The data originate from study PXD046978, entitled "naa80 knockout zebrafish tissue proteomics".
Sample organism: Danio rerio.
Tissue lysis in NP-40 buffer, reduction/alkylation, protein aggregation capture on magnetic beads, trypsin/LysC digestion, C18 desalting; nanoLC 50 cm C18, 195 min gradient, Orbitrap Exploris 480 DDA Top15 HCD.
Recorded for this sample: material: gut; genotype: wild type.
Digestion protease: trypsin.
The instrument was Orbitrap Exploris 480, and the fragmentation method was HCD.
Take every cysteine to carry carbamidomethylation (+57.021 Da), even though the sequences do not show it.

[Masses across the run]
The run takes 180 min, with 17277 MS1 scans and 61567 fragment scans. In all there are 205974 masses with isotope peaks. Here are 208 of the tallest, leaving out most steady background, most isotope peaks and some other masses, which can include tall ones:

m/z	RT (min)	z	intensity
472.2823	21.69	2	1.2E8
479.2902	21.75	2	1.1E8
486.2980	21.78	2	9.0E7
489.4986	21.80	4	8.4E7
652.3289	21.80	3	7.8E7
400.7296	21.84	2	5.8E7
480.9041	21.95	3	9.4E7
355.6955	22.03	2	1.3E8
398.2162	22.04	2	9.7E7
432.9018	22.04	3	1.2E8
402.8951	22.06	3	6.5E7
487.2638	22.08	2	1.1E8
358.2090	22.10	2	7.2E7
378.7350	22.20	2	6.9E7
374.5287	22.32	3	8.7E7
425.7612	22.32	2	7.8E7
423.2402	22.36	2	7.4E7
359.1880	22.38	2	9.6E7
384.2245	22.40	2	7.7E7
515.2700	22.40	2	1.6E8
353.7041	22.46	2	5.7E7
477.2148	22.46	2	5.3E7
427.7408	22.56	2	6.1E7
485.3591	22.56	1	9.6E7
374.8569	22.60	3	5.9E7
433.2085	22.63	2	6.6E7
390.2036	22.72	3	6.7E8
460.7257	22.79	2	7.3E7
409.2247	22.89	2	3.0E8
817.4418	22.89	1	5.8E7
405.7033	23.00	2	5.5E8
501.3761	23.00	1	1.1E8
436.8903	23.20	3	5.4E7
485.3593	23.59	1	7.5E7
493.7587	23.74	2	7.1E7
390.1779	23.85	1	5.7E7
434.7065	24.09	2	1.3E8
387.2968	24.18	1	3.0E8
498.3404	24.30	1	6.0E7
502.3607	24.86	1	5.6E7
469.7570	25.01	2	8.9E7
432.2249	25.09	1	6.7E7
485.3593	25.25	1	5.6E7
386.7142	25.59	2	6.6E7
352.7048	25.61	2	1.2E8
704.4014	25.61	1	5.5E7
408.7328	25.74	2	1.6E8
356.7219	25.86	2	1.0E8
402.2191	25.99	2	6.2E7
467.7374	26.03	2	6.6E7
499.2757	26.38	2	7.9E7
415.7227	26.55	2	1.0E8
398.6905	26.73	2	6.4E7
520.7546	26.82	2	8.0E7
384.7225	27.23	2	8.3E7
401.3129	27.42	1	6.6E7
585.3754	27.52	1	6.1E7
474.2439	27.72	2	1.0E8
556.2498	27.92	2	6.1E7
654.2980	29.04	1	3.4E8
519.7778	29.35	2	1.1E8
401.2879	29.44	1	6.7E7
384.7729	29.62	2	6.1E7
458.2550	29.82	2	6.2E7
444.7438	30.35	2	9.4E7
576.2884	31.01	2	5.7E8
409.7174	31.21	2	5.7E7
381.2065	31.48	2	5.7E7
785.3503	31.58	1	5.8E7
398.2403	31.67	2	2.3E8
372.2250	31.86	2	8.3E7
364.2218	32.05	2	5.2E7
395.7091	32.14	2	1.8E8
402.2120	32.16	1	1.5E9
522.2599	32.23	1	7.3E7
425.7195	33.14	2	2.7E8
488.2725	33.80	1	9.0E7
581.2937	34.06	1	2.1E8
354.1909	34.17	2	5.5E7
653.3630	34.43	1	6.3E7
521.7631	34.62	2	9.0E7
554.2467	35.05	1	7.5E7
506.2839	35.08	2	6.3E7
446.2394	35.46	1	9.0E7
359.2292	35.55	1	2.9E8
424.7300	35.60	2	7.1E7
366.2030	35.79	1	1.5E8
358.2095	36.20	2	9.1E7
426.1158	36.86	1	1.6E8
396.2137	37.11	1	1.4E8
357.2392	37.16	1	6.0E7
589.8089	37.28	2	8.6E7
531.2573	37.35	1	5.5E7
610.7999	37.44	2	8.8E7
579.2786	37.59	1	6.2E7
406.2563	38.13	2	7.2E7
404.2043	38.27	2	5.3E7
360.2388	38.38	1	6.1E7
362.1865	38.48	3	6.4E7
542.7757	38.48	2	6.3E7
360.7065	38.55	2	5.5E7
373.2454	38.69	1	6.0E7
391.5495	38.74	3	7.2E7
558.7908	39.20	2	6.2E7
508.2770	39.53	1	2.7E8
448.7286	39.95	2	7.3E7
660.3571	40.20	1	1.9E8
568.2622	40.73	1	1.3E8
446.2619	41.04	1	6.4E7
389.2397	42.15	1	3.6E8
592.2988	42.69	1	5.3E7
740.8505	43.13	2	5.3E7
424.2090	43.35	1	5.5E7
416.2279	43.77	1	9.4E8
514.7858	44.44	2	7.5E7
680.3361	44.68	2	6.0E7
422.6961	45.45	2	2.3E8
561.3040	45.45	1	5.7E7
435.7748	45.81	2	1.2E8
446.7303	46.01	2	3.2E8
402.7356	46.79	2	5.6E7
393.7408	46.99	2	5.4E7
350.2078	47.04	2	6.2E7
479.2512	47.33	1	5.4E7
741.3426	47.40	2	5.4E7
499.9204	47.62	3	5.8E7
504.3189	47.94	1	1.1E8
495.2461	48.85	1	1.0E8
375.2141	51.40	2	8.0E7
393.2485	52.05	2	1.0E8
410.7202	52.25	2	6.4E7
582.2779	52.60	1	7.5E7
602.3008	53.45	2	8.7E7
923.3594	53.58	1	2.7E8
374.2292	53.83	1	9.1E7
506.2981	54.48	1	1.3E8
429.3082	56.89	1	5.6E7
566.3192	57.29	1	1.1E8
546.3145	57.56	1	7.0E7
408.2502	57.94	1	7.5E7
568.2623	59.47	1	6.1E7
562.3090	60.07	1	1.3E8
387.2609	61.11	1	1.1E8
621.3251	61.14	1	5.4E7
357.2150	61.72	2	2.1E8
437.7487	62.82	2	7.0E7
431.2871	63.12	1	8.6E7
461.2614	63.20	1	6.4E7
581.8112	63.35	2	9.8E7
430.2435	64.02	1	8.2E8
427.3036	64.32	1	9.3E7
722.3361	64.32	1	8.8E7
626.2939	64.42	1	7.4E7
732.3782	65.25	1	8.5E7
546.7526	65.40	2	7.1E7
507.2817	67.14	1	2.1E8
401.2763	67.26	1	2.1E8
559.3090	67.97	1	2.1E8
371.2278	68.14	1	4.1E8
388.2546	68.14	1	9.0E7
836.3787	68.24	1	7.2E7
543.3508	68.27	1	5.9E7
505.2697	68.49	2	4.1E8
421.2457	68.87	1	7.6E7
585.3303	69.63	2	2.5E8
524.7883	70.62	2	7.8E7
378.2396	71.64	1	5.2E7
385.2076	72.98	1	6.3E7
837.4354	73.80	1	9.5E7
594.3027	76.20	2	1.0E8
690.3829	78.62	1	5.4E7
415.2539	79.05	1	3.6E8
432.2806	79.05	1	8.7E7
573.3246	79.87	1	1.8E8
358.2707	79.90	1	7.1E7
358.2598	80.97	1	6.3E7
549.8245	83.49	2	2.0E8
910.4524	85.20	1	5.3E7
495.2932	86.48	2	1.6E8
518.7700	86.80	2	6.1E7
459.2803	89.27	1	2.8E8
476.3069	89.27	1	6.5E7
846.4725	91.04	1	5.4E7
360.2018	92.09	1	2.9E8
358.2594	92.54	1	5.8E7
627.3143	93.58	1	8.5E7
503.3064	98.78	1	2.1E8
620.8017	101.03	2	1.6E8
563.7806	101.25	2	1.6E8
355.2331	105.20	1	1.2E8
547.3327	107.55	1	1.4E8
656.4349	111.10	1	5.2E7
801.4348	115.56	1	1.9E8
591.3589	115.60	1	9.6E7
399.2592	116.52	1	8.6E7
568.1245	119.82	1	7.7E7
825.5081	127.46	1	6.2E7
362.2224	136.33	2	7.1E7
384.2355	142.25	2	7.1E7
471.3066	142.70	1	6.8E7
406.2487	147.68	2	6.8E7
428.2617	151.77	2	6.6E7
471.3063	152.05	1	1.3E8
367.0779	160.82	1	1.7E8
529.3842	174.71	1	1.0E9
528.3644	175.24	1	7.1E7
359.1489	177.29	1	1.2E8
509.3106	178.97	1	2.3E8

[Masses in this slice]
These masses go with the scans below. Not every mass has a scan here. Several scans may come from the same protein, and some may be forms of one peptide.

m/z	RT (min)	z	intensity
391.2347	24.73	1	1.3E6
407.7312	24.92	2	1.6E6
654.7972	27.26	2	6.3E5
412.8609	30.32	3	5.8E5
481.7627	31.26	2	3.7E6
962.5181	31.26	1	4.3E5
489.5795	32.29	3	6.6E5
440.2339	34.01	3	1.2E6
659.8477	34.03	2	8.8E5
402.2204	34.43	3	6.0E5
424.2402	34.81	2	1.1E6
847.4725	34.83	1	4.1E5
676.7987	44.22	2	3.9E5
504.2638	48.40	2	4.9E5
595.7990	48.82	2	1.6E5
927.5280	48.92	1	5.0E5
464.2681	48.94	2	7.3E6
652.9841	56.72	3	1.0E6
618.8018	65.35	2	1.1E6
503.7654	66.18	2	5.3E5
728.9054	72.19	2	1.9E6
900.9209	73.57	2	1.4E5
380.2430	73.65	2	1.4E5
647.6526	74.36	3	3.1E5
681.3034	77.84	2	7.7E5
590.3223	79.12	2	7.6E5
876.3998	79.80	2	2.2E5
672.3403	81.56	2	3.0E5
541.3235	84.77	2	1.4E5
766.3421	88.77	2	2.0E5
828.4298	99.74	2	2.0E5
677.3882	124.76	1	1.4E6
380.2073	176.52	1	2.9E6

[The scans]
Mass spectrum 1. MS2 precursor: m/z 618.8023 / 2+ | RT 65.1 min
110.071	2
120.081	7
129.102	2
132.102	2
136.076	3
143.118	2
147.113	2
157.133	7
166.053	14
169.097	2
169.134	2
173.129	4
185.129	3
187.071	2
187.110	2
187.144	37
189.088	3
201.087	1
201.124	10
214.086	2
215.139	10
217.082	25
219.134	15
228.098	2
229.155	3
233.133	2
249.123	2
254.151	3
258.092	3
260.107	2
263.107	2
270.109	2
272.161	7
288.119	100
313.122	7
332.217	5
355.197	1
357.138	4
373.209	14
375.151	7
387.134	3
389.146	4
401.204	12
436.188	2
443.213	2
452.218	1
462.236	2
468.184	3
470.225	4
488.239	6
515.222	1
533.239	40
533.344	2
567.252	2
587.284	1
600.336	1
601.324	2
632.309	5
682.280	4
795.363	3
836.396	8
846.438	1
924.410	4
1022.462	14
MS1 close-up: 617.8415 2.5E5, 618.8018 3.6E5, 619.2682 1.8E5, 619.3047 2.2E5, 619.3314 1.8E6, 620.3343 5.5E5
Putative peptide: TLGEGFVPCEK (near certain)
Marked peaks: {"120.081": "Imm-F", "129.102": "y1-H2O", "147.113": "y1", "187.144": "a2", "215.139": "b2", "254.151": "b3-H2O", "272.161": "b3", "373.209": "a4", "387.134": "int PCE", "401.204": "b4", "436.188": "y3", "533.239": "y4", "587.284": "b6-H2O", "632.309": "y5", "836.396": "y7", "1022.462": "y9"}

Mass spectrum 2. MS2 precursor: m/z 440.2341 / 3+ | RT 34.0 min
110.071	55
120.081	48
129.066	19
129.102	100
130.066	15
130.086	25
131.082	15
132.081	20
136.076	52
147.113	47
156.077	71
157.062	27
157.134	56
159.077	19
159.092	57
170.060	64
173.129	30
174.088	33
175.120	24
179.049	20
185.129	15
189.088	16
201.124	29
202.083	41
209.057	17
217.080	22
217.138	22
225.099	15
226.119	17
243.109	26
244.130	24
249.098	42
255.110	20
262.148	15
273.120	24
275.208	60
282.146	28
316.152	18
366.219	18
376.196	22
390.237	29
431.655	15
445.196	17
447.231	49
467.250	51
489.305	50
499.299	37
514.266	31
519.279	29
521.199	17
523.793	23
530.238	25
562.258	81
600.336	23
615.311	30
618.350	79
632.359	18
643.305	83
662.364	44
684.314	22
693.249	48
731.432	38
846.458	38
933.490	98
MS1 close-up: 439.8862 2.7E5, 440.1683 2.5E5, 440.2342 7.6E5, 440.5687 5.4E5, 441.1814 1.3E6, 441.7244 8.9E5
Putative peptide: NSAISDIEVDKK (near certain)
Marked peaks: {"129.102": "y1-H2O", "130.086": "y1-NH3", "147.113": "y1", "174.088": "a2", "202.083": "b2", "255.110": "b3-H2O", "273.120": "b3", "275.208": "y2", "316.152": "int ISD", "366.219": "y6++", "390.237": "y3", "445.196": "int SDIE", "467.250": "y8++", "489.305": "y4", "523.793": "y9++", "600.336": "y5-H2O", "618.350": "y5", "684.314": "b7-NH3", "731.432": "y6", "846.458": "y7", "933.490": "y8"}

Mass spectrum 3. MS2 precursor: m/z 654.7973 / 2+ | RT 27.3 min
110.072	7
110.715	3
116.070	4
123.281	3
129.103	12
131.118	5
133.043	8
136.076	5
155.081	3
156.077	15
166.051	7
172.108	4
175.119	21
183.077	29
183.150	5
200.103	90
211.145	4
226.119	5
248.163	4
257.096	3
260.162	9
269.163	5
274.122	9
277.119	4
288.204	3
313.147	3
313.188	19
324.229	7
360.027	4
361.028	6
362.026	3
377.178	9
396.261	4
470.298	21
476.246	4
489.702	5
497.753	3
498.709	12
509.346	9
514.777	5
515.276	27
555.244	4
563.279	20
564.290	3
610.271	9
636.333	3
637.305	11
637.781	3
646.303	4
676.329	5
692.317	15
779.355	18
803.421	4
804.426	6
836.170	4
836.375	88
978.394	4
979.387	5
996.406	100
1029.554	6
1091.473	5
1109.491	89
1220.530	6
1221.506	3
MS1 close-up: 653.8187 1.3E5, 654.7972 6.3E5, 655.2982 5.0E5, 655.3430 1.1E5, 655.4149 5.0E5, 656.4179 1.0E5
Putative peptide: AQLCGSESVSDR (near certain)
Marked peaks: {"133.043": "Imm-C(cam)", "172.108": "a2", "175.119": "y1", "183.077": "b2-NH3", "200.103": "b2", "274.122": "int LC", "313.188": "b3", "377.178": "y3", "476.246": "y4", "489.702": "y9-H2O++", "498.709": "y9++", "555.244": "y10++", "563.279": "y5", "610.271": "y11-H2O++", "692.317": "y6", "779.355": "y7", "836.375": "y8", "978.394": "y9-H2O", "979.387": "y9-NH3", "996.406": "y9", "1091.473": "y10-H2O", "1109.491": "y10", "1220.530": "y11-NH3"}

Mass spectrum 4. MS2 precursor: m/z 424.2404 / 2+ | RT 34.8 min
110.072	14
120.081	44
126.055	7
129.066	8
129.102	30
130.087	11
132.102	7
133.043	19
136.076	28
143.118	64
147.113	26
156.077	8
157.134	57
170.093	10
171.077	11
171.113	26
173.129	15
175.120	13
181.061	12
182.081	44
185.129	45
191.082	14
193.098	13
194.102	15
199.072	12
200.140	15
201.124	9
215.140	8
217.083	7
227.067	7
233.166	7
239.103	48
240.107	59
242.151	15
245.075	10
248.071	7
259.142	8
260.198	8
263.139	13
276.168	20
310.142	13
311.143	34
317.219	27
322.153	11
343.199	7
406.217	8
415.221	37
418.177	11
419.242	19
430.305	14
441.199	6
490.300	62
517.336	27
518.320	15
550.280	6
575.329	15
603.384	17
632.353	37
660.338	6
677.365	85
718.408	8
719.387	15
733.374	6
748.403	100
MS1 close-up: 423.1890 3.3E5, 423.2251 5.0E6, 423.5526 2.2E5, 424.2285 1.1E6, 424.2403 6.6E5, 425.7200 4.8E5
Putative peptide: VACSIGLK (near certain)
Marked peaks: {"129.102": "y1-H2O", "130.087": "y1-NH3", "133.043": "Imm-C(cam)", "143.118": "a2", "147.113": "y1", "171.113": "b2", "260.198": "y2", "317.219": "y3", "418.177": "b4", "430.305": "y4", "517.336": "y5", "660.338": "y6-NH3", "677.365": "y6", "748.403": "y7"}

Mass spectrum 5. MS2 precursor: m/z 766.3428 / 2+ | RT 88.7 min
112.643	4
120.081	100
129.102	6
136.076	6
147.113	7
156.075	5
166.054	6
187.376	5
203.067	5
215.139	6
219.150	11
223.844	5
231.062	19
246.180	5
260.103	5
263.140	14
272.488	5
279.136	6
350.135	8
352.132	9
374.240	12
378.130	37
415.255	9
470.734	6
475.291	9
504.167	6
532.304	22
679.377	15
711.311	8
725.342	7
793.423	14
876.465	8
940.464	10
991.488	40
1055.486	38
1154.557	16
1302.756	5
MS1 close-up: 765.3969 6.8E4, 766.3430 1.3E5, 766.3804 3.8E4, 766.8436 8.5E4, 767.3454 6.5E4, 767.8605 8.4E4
Putative peptide: DDFVDM(+15.99)NFGTGAVK (near certain)
Marked peaks: {"120.081": "Imm-F", "129.102": "y1-H2O", "147.113": "y1", "203.067": "a2", "231.062": "b2", "246.180": "y2", "350.135": "a3", "374.240": "y4", "378.130": "b3", "470.734": "y9++", "475.291": "y5", "532.304": "y6", "679.377": "y7", "793.423": "y8", "876.465": "y9-CH4SO", "940.464": "y9", "991.488": "y10-CH4SO", "1055.486": "y10", "1154.557": "y11"}

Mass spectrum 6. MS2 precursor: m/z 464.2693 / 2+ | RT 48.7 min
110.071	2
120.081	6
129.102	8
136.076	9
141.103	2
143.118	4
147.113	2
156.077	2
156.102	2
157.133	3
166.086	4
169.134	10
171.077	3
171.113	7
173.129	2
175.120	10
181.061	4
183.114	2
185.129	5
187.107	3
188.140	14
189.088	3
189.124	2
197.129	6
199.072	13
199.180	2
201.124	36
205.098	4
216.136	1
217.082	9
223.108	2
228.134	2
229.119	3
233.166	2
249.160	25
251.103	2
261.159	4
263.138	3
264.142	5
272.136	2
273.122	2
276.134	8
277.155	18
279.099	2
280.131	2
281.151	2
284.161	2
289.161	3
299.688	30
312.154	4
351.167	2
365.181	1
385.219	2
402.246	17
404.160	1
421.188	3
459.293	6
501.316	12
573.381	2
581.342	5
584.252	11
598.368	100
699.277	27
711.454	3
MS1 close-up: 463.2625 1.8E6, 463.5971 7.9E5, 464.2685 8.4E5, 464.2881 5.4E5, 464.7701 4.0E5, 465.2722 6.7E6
Putative peptide: ESIPVINR (near certain)
Marked peaks: {"169.134": "int PV-CO", "173.129": "int SI-CO", "175.120": "y1", "183.114": "int SI-H2O", "189.088": "a2", "197.129": "int PV", "199.072": "b2-H2O", "201.124": "int SI", "217.082": "b2", "228.134": "int IN", "272.136": "y2-NH3", "289.161": "y2", "299.688": "y5++", "312.154": "b3-H2O", "385.219": "y3-NH3", "402.246": "y3", "501.316": "y4", "581.342": "y5-NH3", "598.368": "y5", "711.454": "y6"}

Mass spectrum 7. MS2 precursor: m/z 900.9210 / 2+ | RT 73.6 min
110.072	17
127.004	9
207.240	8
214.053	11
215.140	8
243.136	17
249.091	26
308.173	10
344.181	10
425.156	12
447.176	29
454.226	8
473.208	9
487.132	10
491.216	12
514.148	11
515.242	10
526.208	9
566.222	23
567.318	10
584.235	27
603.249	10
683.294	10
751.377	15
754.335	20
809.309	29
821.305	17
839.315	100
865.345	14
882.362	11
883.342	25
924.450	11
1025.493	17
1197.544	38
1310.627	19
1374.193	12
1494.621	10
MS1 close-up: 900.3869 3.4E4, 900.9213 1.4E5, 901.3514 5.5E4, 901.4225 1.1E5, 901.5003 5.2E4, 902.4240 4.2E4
Putative peptide: IETM(+15.99)LGDTAVAVHPEDS (near certain)
Marked peaks: {"110.072": "Imm-H", "215.140": "a2", "243.136": "b2", "249.091": "int TM(+15.99)", "308.173": "int AVH", "344.181": "b3", "447.176": "y4", "473.208": "b4-H2O", "491.216": "b4", "566.222": "y5-H2O", "584.235": "y5", "683.294": "y6", "754.335": "y7", "924.450": "y9", "1025.493": "y10", "1197.544": "y12", "1310.627": "y13"}

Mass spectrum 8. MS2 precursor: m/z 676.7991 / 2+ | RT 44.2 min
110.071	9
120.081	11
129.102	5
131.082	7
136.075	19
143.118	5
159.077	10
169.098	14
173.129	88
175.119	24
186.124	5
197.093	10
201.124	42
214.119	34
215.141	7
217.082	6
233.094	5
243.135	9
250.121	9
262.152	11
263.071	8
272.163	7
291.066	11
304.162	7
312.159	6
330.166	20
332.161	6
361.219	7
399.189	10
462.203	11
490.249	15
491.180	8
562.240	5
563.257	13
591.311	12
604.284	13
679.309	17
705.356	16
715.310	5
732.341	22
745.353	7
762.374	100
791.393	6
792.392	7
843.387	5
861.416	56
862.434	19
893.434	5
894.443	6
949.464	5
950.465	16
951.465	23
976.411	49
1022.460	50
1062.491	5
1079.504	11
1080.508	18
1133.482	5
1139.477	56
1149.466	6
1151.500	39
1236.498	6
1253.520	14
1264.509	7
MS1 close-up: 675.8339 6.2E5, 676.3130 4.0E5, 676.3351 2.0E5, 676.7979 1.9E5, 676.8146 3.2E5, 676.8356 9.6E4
Putative peptide: VNYDEQNWER (near certain)
Marked peaks: {"136.075": "Imm-Y", "175.119": "y1", "186.124": "a2", "197.093": "b2-NH3", "214.119": "b2", "304.162": "y2", "604.284": "y4", "715.310": "y5-NH3", "732.341": "y5", "976.411": "y7", "1139.477": "y8", "1236.498": "y9-NH3", "1253.520": "y9"}

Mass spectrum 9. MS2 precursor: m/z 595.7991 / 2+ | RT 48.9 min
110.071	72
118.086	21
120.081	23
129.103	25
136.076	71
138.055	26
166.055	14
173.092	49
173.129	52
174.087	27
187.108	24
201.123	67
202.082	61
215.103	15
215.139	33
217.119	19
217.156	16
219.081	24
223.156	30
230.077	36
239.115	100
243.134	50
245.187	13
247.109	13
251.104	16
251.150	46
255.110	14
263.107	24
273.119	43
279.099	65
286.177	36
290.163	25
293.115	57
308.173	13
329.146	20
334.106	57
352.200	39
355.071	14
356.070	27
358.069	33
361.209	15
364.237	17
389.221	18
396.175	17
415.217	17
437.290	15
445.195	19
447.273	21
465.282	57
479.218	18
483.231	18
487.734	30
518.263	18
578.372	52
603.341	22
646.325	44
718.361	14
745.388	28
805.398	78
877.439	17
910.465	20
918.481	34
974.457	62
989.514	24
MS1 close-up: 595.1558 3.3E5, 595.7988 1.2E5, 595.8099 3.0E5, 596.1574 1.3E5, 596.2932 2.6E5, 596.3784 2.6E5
Compared with scan 2, the neutral mass is about 128.10 Da lighter. The peaks in common include that scan's b2 and b3. Shifted by that mass: scan 2's y4 to 361.209 (y3 here), y6 to 603.341 (y5 here), y7 to 718.361 (y6 here), y8 to 805.398 (y7 here).
Putative peptide: NSAISDIEVDK (near certain)
Marked peaks: {"129.103": "y1-H2O", "174.087": "a2", "202.082": "b2", "255.110": "b3-H2O", "273.119": "b3", "361.209": "y3", "603.341": "y5", "718.361": "y6", "805.398": "y7", "918.481": "y8", "989.514": "y9"}

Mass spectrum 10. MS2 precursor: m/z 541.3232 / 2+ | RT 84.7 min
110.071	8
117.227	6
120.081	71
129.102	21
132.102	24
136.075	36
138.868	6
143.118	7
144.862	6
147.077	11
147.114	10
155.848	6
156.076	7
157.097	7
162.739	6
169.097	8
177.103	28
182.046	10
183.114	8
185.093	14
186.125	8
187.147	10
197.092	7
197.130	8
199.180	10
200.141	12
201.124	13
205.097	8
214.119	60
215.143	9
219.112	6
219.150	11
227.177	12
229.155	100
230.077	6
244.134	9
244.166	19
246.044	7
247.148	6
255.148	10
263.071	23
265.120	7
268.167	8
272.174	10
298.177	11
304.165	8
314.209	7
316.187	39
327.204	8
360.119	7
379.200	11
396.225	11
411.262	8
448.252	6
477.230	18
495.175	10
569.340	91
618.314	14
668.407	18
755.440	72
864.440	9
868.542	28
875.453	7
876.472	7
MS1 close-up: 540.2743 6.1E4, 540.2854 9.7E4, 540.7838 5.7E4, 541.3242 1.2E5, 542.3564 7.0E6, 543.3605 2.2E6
Putative peptide: VNISVPSLPR (near certain)
Marked peaks: {"186.125": "a2", "197.092": "b2-NH3", "214.119": "b2", "255.148": "y2-NH3", "272.174": "y2", "298.177": "int PSL", "327.204": "b3", "396.225": "b4-H2O", "569.340": "y5", "668.407": "y6", "755.440": "y7", "868.542": "y8"}

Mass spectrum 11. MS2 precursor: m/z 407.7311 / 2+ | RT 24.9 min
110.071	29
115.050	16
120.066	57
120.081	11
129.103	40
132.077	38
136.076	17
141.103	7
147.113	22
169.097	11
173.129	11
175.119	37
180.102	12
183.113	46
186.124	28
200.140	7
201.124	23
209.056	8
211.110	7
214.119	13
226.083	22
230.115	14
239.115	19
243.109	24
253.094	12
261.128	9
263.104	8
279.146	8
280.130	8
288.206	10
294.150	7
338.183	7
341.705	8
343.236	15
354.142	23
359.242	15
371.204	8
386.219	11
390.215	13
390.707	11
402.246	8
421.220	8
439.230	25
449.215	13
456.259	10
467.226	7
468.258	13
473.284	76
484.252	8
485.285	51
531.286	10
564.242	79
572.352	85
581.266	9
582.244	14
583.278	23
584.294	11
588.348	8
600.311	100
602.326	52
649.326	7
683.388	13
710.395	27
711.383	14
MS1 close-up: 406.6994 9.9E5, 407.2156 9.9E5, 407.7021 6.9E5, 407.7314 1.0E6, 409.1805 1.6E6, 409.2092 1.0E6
Putative peptide: NQVNALR (near certain)
Marked peaks: {"175.119": "y1", "226.083": "b2-NH3", "243.109": "b2", "288.206": "y2", "359.242": "y3", "456.259": "y4-NH3", "473.284": "y4", "572.352": "y5", "683.388": "y6-NH3"}

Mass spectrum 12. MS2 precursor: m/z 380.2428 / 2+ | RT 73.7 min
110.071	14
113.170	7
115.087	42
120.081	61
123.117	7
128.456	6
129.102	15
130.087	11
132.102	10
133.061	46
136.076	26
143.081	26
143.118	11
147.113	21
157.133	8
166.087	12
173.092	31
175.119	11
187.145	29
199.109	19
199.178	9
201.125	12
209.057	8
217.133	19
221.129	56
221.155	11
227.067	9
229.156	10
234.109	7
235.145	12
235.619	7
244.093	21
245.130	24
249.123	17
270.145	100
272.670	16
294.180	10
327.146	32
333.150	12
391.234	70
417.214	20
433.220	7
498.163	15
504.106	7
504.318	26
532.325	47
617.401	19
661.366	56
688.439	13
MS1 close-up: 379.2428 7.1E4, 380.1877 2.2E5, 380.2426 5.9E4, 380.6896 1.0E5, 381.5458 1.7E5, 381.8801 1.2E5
Putative peptide: AALLPFK (near certain)
Marked peaks: {"115.087": "a2", "120.081": "Imm-F", "129.102": "y1-H2O", "130.087": "y1-NH3", "143.081": "b2", "147.113": "y1", "294.180": "y2", "391.234": "y3", "504.318": "y4", "617.401": "y5", "688.439": "y6"}

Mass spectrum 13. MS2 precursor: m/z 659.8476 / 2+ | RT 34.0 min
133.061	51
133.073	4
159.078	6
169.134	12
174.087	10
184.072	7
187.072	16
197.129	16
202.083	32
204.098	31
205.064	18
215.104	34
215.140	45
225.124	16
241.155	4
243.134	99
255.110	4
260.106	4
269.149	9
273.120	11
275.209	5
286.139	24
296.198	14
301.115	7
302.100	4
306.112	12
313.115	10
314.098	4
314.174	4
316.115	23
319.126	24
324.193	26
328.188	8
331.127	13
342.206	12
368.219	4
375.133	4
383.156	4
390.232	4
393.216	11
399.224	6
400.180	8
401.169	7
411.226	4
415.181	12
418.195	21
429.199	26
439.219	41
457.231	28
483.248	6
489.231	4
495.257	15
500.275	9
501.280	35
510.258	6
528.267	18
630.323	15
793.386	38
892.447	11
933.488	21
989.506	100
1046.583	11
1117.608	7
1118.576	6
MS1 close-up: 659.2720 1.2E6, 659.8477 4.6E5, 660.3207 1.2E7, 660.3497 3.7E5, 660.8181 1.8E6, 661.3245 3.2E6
The same neutral mass as scan 2, in a different charge state and at about the same time. Shared peaks include scan 2's b2, b3, y2, y3 and y8.
Putative peptide: NSAISDIEVDKK (toss-up)
Marked peaks: {"174.087": "a2", "184.072": "b2-H2O", "202.083": "b2", "255.110": "b3-H2O", "273.120": "b3", "275.209": "y2", "390.232": "y3", "933.488": "y8", "1046.583": "y9", "1117.608": "y10"}

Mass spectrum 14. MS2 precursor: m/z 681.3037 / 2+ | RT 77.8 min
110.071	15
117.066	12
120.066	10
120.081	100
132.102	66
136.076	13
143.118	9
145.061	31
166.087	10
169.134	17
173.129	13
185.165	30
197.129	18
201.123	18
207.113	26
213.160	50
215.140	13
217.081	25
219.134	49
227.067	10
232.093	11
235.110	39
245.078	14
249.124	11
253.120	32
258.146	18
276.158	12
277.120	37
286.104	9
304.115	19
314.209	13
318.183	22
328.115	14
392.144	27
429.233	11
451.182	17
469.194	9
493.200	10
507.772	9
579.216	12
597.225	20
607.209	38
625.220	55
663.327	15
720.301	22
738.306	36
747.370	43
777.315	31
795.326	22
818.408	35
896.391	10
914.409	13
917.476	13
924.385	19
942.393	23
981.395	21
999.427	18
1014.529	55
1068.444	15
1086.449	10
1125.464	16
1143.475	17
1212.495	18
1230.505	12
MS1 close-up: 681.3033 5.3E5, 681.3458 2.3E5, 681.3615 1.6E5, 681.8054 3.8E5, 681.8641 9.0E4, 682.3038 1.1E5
Putative peptide: EDNEHIGFGSGSL (near certain)
Marked peaks: {"110.071": "Imm-H", "117.066": "int GS-CO", "120.081": "Imm-F", "132.102": "y1", "145.061": "int GS", "201.123": "y2-H2O", "217.081": "a2", "219.134": "y2", "227.067": "b2-H2O", "232.093": "int SGS", "245.078": "b2", "258.146": "y3-H2O", "276.158": "y3", "318.183": "int IGF", "597.225": "a5", "607.209": "b5-H2O", "625.220": "b5", "720.301": "b6-H2O", "738.306": "b6", "777.315": "b7-H2O", "795.326": "b7", "924.385": "b8-H2O", "942.393": "b8", "981.395": "b9-H2O", "999.427": "b9", "1068.444": "b10-H2O", "1086.449": "b10", "1125.464": "b11-H2O", "1143.475": "b11", "1212.495": "b12-H2O", "1230.505": "b12"}

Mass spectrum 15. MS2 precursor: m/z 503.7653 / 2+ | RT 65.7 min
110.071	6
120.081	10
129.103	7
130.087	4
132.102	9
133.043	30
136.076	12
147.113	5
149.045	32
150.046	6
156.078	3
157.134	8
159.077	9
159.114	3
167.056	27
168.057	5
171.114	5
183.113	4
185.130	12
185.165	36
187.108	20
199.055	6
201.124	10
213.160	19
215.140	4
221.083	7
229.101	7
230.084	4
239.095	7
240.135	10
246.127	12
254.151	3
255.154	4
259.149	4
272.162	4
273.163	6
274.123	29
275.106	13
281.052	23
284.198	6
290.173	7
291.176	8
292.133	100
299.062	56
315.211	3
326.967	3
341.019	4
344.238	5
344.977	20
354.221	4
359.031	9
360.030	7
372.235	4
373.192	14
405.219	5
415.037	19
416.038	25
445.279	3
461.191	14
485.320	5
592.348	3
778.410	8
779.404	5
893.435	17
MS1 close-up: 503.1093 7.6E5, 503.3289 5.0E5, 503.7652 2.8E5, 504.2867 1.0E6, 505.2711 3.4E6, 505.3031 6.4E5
Putative peptide: IDDAFNLAK (very likely)
Marked peaks: {"120.081": "Imm-F", "129.103": "y1-H2O", "130.087": "y1-NH3", "147.113": "y1", "201.124": "a2", "445.279": "y4", "592.348": "y5", "778.410": "y7", "893.435": "y8"}

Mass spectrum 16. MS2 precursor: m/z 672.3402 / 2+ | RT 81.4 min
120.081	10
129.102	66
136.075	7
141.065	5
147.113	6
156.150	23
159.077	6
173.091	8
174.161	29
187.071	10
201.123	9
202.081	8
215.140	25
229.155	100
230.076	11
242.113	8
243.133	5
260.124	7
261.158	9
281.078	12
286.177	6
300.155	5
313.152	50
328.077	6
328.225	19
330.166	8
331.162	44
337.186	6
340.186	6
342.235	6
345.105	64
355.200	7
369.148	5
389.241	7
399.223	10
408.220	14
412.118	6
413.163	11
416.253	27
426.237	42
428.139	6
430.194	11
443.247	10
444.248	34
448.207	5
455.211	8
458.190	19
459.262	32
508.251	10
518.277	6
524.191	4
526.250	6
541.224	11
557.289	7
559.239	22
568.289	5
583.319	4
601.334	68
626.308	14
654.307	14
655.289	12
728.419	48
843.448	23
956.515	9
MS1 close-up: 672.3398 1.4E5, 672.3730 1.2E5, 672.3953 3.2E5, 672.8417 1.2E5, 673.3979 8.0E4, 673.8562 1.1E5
Putative peptide: ADSNLDPLEIEK (very likely)
Marked peaks: {"129.102": "y1-H2O", "147.113": "y1", "159.077": "a2", "187.071": "b2", "389.241": "y3", "518.277": "y4", "728.419": "y6", "843.448": "y7", "956.515": "y8"}

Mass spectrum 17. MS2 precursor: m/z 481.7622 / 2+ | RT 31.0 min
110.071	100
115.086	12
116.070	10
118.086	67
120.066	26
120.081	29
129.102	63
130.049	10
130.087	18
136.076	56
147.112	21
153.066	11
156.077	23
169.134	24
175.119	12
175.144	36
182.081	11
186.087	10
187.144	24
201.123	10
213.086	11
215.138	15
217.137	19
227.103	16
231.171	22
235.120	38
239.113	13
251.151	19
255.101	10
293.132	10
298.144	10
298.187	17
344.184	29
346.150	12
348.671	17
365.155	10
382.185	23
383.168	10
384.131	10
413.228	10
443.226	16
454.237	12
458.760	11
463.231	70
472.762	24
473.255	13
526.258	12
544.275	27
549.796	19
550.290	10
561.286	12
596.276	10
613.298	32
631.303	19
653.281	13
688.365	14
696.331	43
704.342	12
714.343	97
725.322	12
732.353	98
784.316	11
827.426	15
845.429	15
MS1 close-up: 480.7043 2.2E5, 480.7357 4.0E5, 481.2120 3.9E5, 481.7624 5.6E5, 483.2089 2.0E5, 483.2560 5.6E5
Putative peptide: KQDATSTIV (near certain)
Marked peaks: {"118.086": "y1", "231.171": "y2", "443.226": "b4", "472.762": "parent-H2O++", "473.255": "parent-NH3++", "526.258": "b5-H2O", "544.275": "b5", "613.298": "b6-H2O", "631.303": "b6", "714.343": "b7-H2O", "732.353": "b7", "827.426": "b8-H2O", "845.429": "b8"}

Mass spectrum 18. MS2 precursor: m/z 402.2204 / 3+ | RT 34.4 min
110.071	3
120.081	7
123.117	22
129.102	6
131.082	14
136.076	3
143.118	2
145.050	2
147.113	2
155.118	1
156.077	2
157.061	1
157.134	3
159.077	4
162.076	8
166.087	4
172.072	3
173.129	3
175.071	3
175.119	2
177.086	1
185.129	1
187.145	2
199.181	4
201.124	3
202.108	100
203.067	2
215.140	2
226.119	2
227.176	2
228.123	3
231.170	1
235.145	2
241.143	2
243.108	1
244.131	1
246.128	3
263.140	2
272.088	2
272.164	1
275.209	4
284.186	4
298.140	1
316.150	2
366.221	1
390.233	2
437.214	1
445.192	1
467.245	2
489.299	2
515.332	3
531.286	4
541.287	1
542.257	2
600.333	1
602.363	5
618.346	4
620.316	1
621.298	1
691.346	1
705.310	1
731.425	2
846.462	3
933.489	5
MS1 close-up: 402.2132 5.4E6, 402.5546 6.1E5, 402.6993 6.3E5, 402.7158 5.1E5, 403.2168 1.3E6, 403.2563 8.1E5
Relative to scan 2, the neutral mass is about 114.04 Da lighter. Shared peaks include scan 2's y3, y4, y5, y6, y6++, y7, y8 and y8++. Shifted by that mass: that scan's b3 to 159.077 (b2 here).
Putative peptide: SAISDIEVDKK (near certain)
Marked peaks: {"129.102": "y1-H2O", "131.082": "a2", "147.113": "y1", "159.077": "b2", "272.164": "b3", "275.209": "y2", "366.221": "y6++", "390.233": "y3", "467.245": "y8++", "489.299": "y4", "600.333": "y5-H2O", "618.346": "y5", "731.425": "y6", "846.462": "y7", "933.489": "y8"}

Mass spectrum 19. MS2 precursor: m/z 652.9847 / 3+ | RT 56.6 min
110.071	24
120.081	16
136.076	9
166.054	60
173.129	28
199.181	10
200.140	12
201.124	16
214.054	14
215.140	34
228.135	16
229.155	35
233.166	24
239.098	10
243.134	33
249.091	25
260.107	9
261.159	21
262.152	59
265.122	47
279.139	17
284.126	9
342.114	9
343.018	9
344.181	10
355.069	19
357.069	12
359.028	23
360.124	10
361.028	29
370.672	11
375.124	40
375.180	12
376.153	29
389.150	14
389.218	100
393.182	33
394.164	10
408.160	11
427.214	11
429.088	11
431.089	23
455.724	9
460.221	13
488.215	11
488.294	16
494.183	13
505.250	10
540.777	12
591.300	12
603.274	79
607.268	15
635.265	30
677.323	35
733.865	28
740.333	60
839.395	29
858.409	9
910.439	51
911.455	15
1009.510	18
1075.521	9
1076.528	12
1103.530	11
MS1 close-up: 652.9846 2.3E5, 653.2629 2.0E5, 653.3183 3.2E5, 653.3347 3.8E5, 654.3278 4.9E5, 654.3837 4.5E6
Against scan 7, the neutral mass is about 156.10 Da heavier. The peaks in common include scan 7's b2 and b3. Shifted by that mass: scan 7's y4 to 603.274 (y5 here), y5 to 740.333 (y6 here), y6 to 839.395 (y7 here), y7 to 910.439 (y8 here).
Putative peptide: IETM(+15.99)LGDTAVAVHPEDSR (near certain)
Marked peaks: {"110.071": "Imm-H", "215.140": "a2", "243.134": "b2", "262.152": "y2", "344.181": "b3", "370.672": "y6++", "455.724": "y8++", "488.215": "y4-H2O", "540.777": "y10++", "591.300": "y11++", "603.274": "y5", "677.323": "y13++", "733.865": "y14++", "740.333": "y6", "839.395": "y7", "910.439": "y8", "1009.510": "y9"}

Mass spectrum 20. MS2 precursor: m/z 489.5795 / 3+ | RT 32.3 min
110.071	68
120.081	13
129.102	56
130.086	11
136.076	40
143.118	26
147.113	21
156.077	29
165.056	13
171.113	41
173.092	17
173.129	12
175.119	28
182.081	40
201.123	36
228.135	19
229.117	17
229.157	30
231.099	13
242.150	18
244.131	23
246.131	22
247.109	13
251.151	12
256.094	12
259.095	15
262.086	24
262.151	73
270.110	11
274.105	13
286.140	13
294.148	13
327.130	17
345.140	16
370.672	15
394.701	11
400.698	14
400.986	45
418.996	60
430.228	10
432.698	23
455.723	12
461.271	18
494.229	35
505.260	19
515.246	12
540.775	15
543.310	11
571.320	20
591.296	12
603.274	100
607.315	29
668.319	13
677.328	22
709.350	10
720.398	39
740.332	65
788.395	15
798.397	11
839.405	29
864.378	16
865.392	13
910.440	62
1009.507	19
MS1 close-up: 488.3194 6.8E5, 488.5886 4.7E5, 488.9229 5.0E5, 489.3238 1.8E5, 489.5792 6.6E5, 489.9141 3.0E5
Relative to scan 19, the neutral mass is about 490.22 Da lighter. Recurring here: that scan's y6++, y7, y8, y8++, y9, y10++, y11++ and y13++.
Putative peptide: LGDTAVAVHPEDSR (near certain)
Marked peaks: {"110.071": "Imm-H", "143.118": "a2", "171.113": "b2", "175.119": "y1", "242.150": "int AVA", "256.094": "int GDT-H2O", "262.151": "y2", "274.105": "int GDT", "286.140": "b3", "345.140": "int GDTA", "370.672": "y6++", "455.723": "y8++", "505.260": "y9++", "540.775": "y10++", "591.296": "y11++", "603.274": "y5", "668.319": "y13-H2O++", "677.328": "y13++", "740.332": "y6", "839.405": "y7", "910.440": "y8", "1009.507": "y9"}

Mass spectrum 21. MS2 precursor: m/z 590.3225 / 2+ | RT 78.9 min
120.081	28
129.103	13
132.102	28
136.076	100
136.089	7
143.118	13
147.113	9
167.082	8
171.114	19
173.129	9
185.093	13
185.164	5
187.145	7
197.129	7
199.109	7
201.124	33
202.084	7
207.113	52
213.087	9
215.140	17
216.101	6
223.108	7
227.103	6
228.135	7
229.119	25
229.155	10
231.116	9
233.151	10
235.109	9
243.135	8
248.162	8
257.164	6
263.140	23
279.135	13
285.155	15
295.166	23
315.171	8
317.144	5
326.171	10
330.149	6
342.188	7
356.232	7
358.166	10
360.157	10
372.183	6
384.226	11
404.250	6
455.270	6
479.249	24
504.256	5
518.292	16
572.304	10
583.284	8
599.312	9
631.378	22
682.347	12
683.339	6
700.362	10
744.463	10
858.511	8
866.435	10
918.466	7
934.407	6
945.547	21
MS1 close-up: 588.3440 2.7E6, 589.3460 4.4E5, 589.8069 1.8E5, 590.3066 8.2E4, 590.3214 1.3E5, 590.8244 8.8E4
Putative peptide: SFSNLINGVTK (near certain)
Marked peaks: {"120.081": "Imm-F", "129.103": "y1-H2O", "147.113": "y1", "207.113": "a2", "235.109": "b2", "248.162": "y2", "285.155": "int ING", "384.226": "int INGV", "404.250": "y4", "518.292": "y5", "631.378": "y6", "744.463": "y7", "858.511": "y8", "945.547": "y9"}

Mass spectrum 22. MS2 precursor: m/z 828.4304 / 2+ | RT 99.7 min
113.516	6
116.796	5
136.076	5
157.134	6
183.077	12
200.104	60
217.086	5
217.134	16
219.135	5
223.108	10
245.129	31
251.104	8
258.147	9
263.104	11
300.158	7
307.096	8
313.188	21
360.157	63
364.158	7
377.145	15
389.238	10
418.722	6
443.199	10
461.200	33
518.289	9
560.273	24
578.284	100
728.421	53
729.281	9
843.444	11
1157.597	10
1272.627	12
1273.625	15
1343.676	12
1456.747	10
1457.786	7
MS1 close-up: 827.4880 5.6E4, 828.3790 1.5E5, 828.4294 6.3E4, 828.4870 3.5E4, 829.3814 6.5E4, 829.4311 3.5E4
Relative to scan 16, this peptide measures about 312.18 Da heavier. Recurring here: scan 16's y3, y4, y6 and y7.
Putative peptide: AQLADSNLDPLEIEK (near certain)
Marked peaks: {"183.077": "b2-NH3", "200.104": "b2", "258.147": "y2-H2O", "300.158": "int LAD", "313.188": "b3", "389.238": "y3", "518.289": "y4", "728.421": "y6", "843.444": "y7", "1157.597": "y10", "1272.627": "y11", "1273.625": "y11 isotope", "1343.676": "y12", "1456.747": "y13"}

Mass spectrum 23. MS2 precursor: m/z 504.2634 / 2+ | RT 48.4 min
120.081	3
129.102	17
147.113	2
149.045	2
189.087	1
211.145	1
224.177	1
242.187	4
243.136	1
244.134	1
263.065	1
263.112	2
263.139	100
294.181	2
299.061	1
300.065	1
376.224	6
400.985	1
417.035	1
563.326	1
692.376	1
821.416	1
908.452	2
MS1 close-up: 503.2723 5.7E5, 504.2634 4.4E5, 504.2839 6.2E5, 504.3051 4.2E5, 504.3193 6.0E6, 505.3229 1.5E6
Putative peptide: VSEELFQR (very likely)
Marked peaks: {"120.081": "Imm-F", "563.326": "y4", "692.376": "y5", "821.416": "y6", "908.452": "y7"}

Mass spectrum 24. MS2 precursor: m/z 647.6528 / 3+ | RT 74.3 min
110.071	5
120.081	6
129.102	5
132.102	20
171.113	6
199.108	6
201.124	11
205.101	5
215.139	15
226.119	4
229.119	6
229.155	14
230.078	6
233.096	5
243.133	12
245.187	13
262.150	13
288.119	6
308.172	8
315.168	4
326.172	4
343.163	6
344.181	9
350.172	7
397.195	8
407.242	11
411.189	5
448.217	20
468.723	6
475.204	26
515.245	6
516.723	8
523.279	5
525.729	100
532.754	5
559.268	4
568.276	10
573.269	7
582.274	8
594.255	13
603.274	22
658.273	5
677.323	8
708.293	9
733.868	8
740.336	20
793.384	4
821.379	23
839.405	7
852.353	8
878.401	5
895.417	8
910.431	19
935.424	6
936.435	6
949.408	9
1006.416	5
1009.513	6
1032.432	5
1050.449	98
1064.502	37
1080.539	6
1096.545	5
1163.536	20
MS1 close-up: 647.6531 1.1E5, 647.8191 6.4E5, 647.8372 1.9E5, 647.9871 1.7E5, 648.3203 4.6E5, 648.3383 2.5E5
Relative to scan 19, this peptide measures about 16.00 Da lighter. Recurring here: scan 19's y2, y5, y6, y7, y8, y9, y13++ and y14++.
Putative peptide: IETMLGDTAVAVHPEDSR (near certain)
Marked peaks: {"110.071": "Imm-H", "215.139": "a2", "243.133": "b2", "262.150": "y2", "288.119": "int DTA", "308.172": "int AVH", "326.172": "b3-H2O", "344.181": "b3", "407.242": "int VAVH", "603.274": "y5", "677.323": "y13++", "733.868": "y14++", "740.336": "y6", "821.379": "y7-H2O", "839.405": "y7", "910.431": "y8", "1009.513": "y9", "1080.539": "y10"}

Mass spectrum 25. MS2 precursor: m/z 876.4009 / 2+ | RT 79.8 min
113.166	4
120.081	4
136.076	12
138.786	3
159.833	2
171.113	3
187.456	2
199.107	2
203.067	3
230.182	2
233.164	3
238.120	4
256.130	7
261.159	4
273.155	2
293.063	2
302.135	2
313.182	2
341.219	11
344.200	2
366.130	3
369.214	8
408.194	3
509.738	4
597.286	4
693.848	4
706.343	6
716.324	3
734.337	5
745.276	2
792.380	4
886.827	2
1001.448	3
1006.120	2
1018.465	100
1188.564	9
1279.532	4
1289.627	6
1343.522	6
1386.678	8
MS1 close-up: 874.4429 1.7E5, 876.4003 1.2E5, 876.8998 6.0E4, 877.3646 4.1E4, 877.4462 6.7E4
Putative peptide: SDYPTGIPECGTDALR (very likely)
Marked peaks: {"136.076": "Imm-Y", "171.113": "int GI", "199.107": "int PT", "203.067": "b2", "238.120": "int PTG-H2O", "256.130": "int PTG", "366.130": "b3", "369.214": "int PTGI", "509.738": "y9++", "693.848": "y13++", "706.343": "a7", "716.324": "b7-H2O", "734.337": "b7", "792.380": "y7", "1001.448": "y9-NH3", "1018.465": "y9", "1188.564": "y11", "1289.627": "y12", "1386.678": "y13"}

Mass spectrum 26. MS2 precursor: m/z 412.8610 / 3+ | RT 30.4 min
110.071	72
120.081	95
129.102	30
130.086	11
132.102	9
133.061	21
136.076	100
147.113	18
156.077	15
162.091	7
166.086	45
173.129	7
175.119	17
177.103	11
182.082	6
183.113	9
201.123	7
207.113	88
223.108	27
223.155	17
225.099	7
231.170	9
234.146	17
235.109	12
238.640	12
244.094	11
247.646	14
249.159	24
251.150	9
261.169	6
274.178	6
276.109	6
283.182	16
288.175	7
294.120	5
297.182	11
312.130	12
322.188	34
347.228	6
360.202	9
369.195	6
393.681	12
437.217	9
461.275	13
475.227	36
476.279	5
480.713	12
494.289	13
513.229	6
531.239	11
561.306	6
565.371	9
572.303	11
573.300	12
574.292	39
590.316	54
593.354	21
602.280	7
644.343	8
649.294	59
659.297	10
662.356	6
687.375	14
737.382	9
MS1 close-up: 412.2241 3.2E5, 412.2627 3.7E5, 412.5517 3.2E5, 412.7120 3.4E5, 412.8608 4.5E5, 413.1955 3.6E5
Putative peptide: YISSHPDDFR (very likely)
Marked peaks: {"110.071": "Imm-H", "120.081": "Imm-F", "136.076": "Imm-Y", "175.119": "y1", "249.159": "a2", "294.120": "int SSH-H2O", "312.130": "int SSH", "322.188": "y2", "393.681": "y6++", "437.217": "y3", "480.713": "y8++", "649.294": "y5"}

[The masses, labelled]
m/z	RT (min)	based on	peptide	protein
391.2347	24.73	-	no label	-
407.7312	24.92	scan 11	NQVNALR	anpepb.1
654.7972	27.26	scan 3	AQLCGSESVSDR	vars1
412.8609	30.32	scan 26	YISSHPDDFR	vars1
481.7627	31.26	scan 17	KQDATSTIV	anpepb.1
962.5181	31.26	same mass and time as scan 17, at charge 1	KQDATSTIV	anpepb.1
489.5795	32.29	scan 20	LGDTAVAVHPEDSR	vars1
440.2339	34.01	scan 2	NSAISDIEVDKK	vars1
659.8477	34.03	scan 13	NSAISDIEVDKK (uncertain)	vars1, if the peptide is right
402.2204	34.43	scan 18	SAISDIEVDKK	vars1
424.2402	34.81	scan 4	VACSIGLK	anpepb.1
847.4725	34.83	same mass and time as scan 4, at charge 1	VACSIGLK	anpepb.1
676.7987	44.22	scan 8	VNYDEQNWER	anpepb.1
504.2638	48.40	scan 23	VSEELFQR	vars1
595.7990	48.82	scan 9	NSAISDIEVDK	vars1
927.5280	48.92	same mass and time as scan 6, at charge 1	ESIPVINR	anpepb.1
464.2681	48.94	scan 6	ESIPVINR	anpepb.1
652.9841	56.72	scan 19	IETM(+15.99)LGDTAVAVHPEDSR	vars1
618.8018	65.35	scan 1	TLGEGFVPCEK	vars1
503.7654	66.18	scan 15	IDDAFNLAK	anpepb.1
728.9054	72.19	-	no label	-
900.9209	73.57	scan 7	IETM(+15.99)LGDTAVAVHPEDS	vars1
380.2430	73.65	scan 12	AALLPFK	vars1
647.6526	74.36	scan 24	IETMLGDTAVAVHPEDSR	vars1
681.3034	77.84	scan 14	EDNEHIGFGSGSL	anpepb.1
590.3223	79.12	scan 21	SFSNLINGVTK	anpepb.1
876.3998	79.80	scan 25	SDYPTGIPECGTDALR	vars1
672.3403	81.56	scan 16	ADSNLDPLEIEK	vars1
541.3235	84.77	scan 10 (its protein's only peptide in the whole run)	VNISVPSLPR	alg10 (rests on one peptide)
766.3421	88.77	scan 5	DDFVDM(+15.99)NFGTGAVK	vars1
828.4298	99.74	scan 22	AQLADSNLDPLEIEK	vars1
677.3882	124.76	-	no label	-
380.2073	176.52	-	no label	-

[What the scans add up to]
- Scans 1, 2, 3, 5, 7, 9, 12, 16, 18, 19, 20, 22, 23, 24, 25 and 26: 15 peptides of Valine--tRNA ligase (vars1, F1Q740). These scans cover residues 5-14, 156-162, 487-498, 541-558, 581-594, 890-904, 911-926, 966-988 and 1073-1080 of its 1271 residues. Scan 13 may belong here too.
- Scans 4, 6, 8, 11, 14, 15, 17 and 21: 8 peptides of Aminopeptidase (anpepb.1, A4FUN4). These scans cover residues 630-639, 649-656, 660-668, 749-763, 853-861, 894-904 and 920-932 of its 965 residues.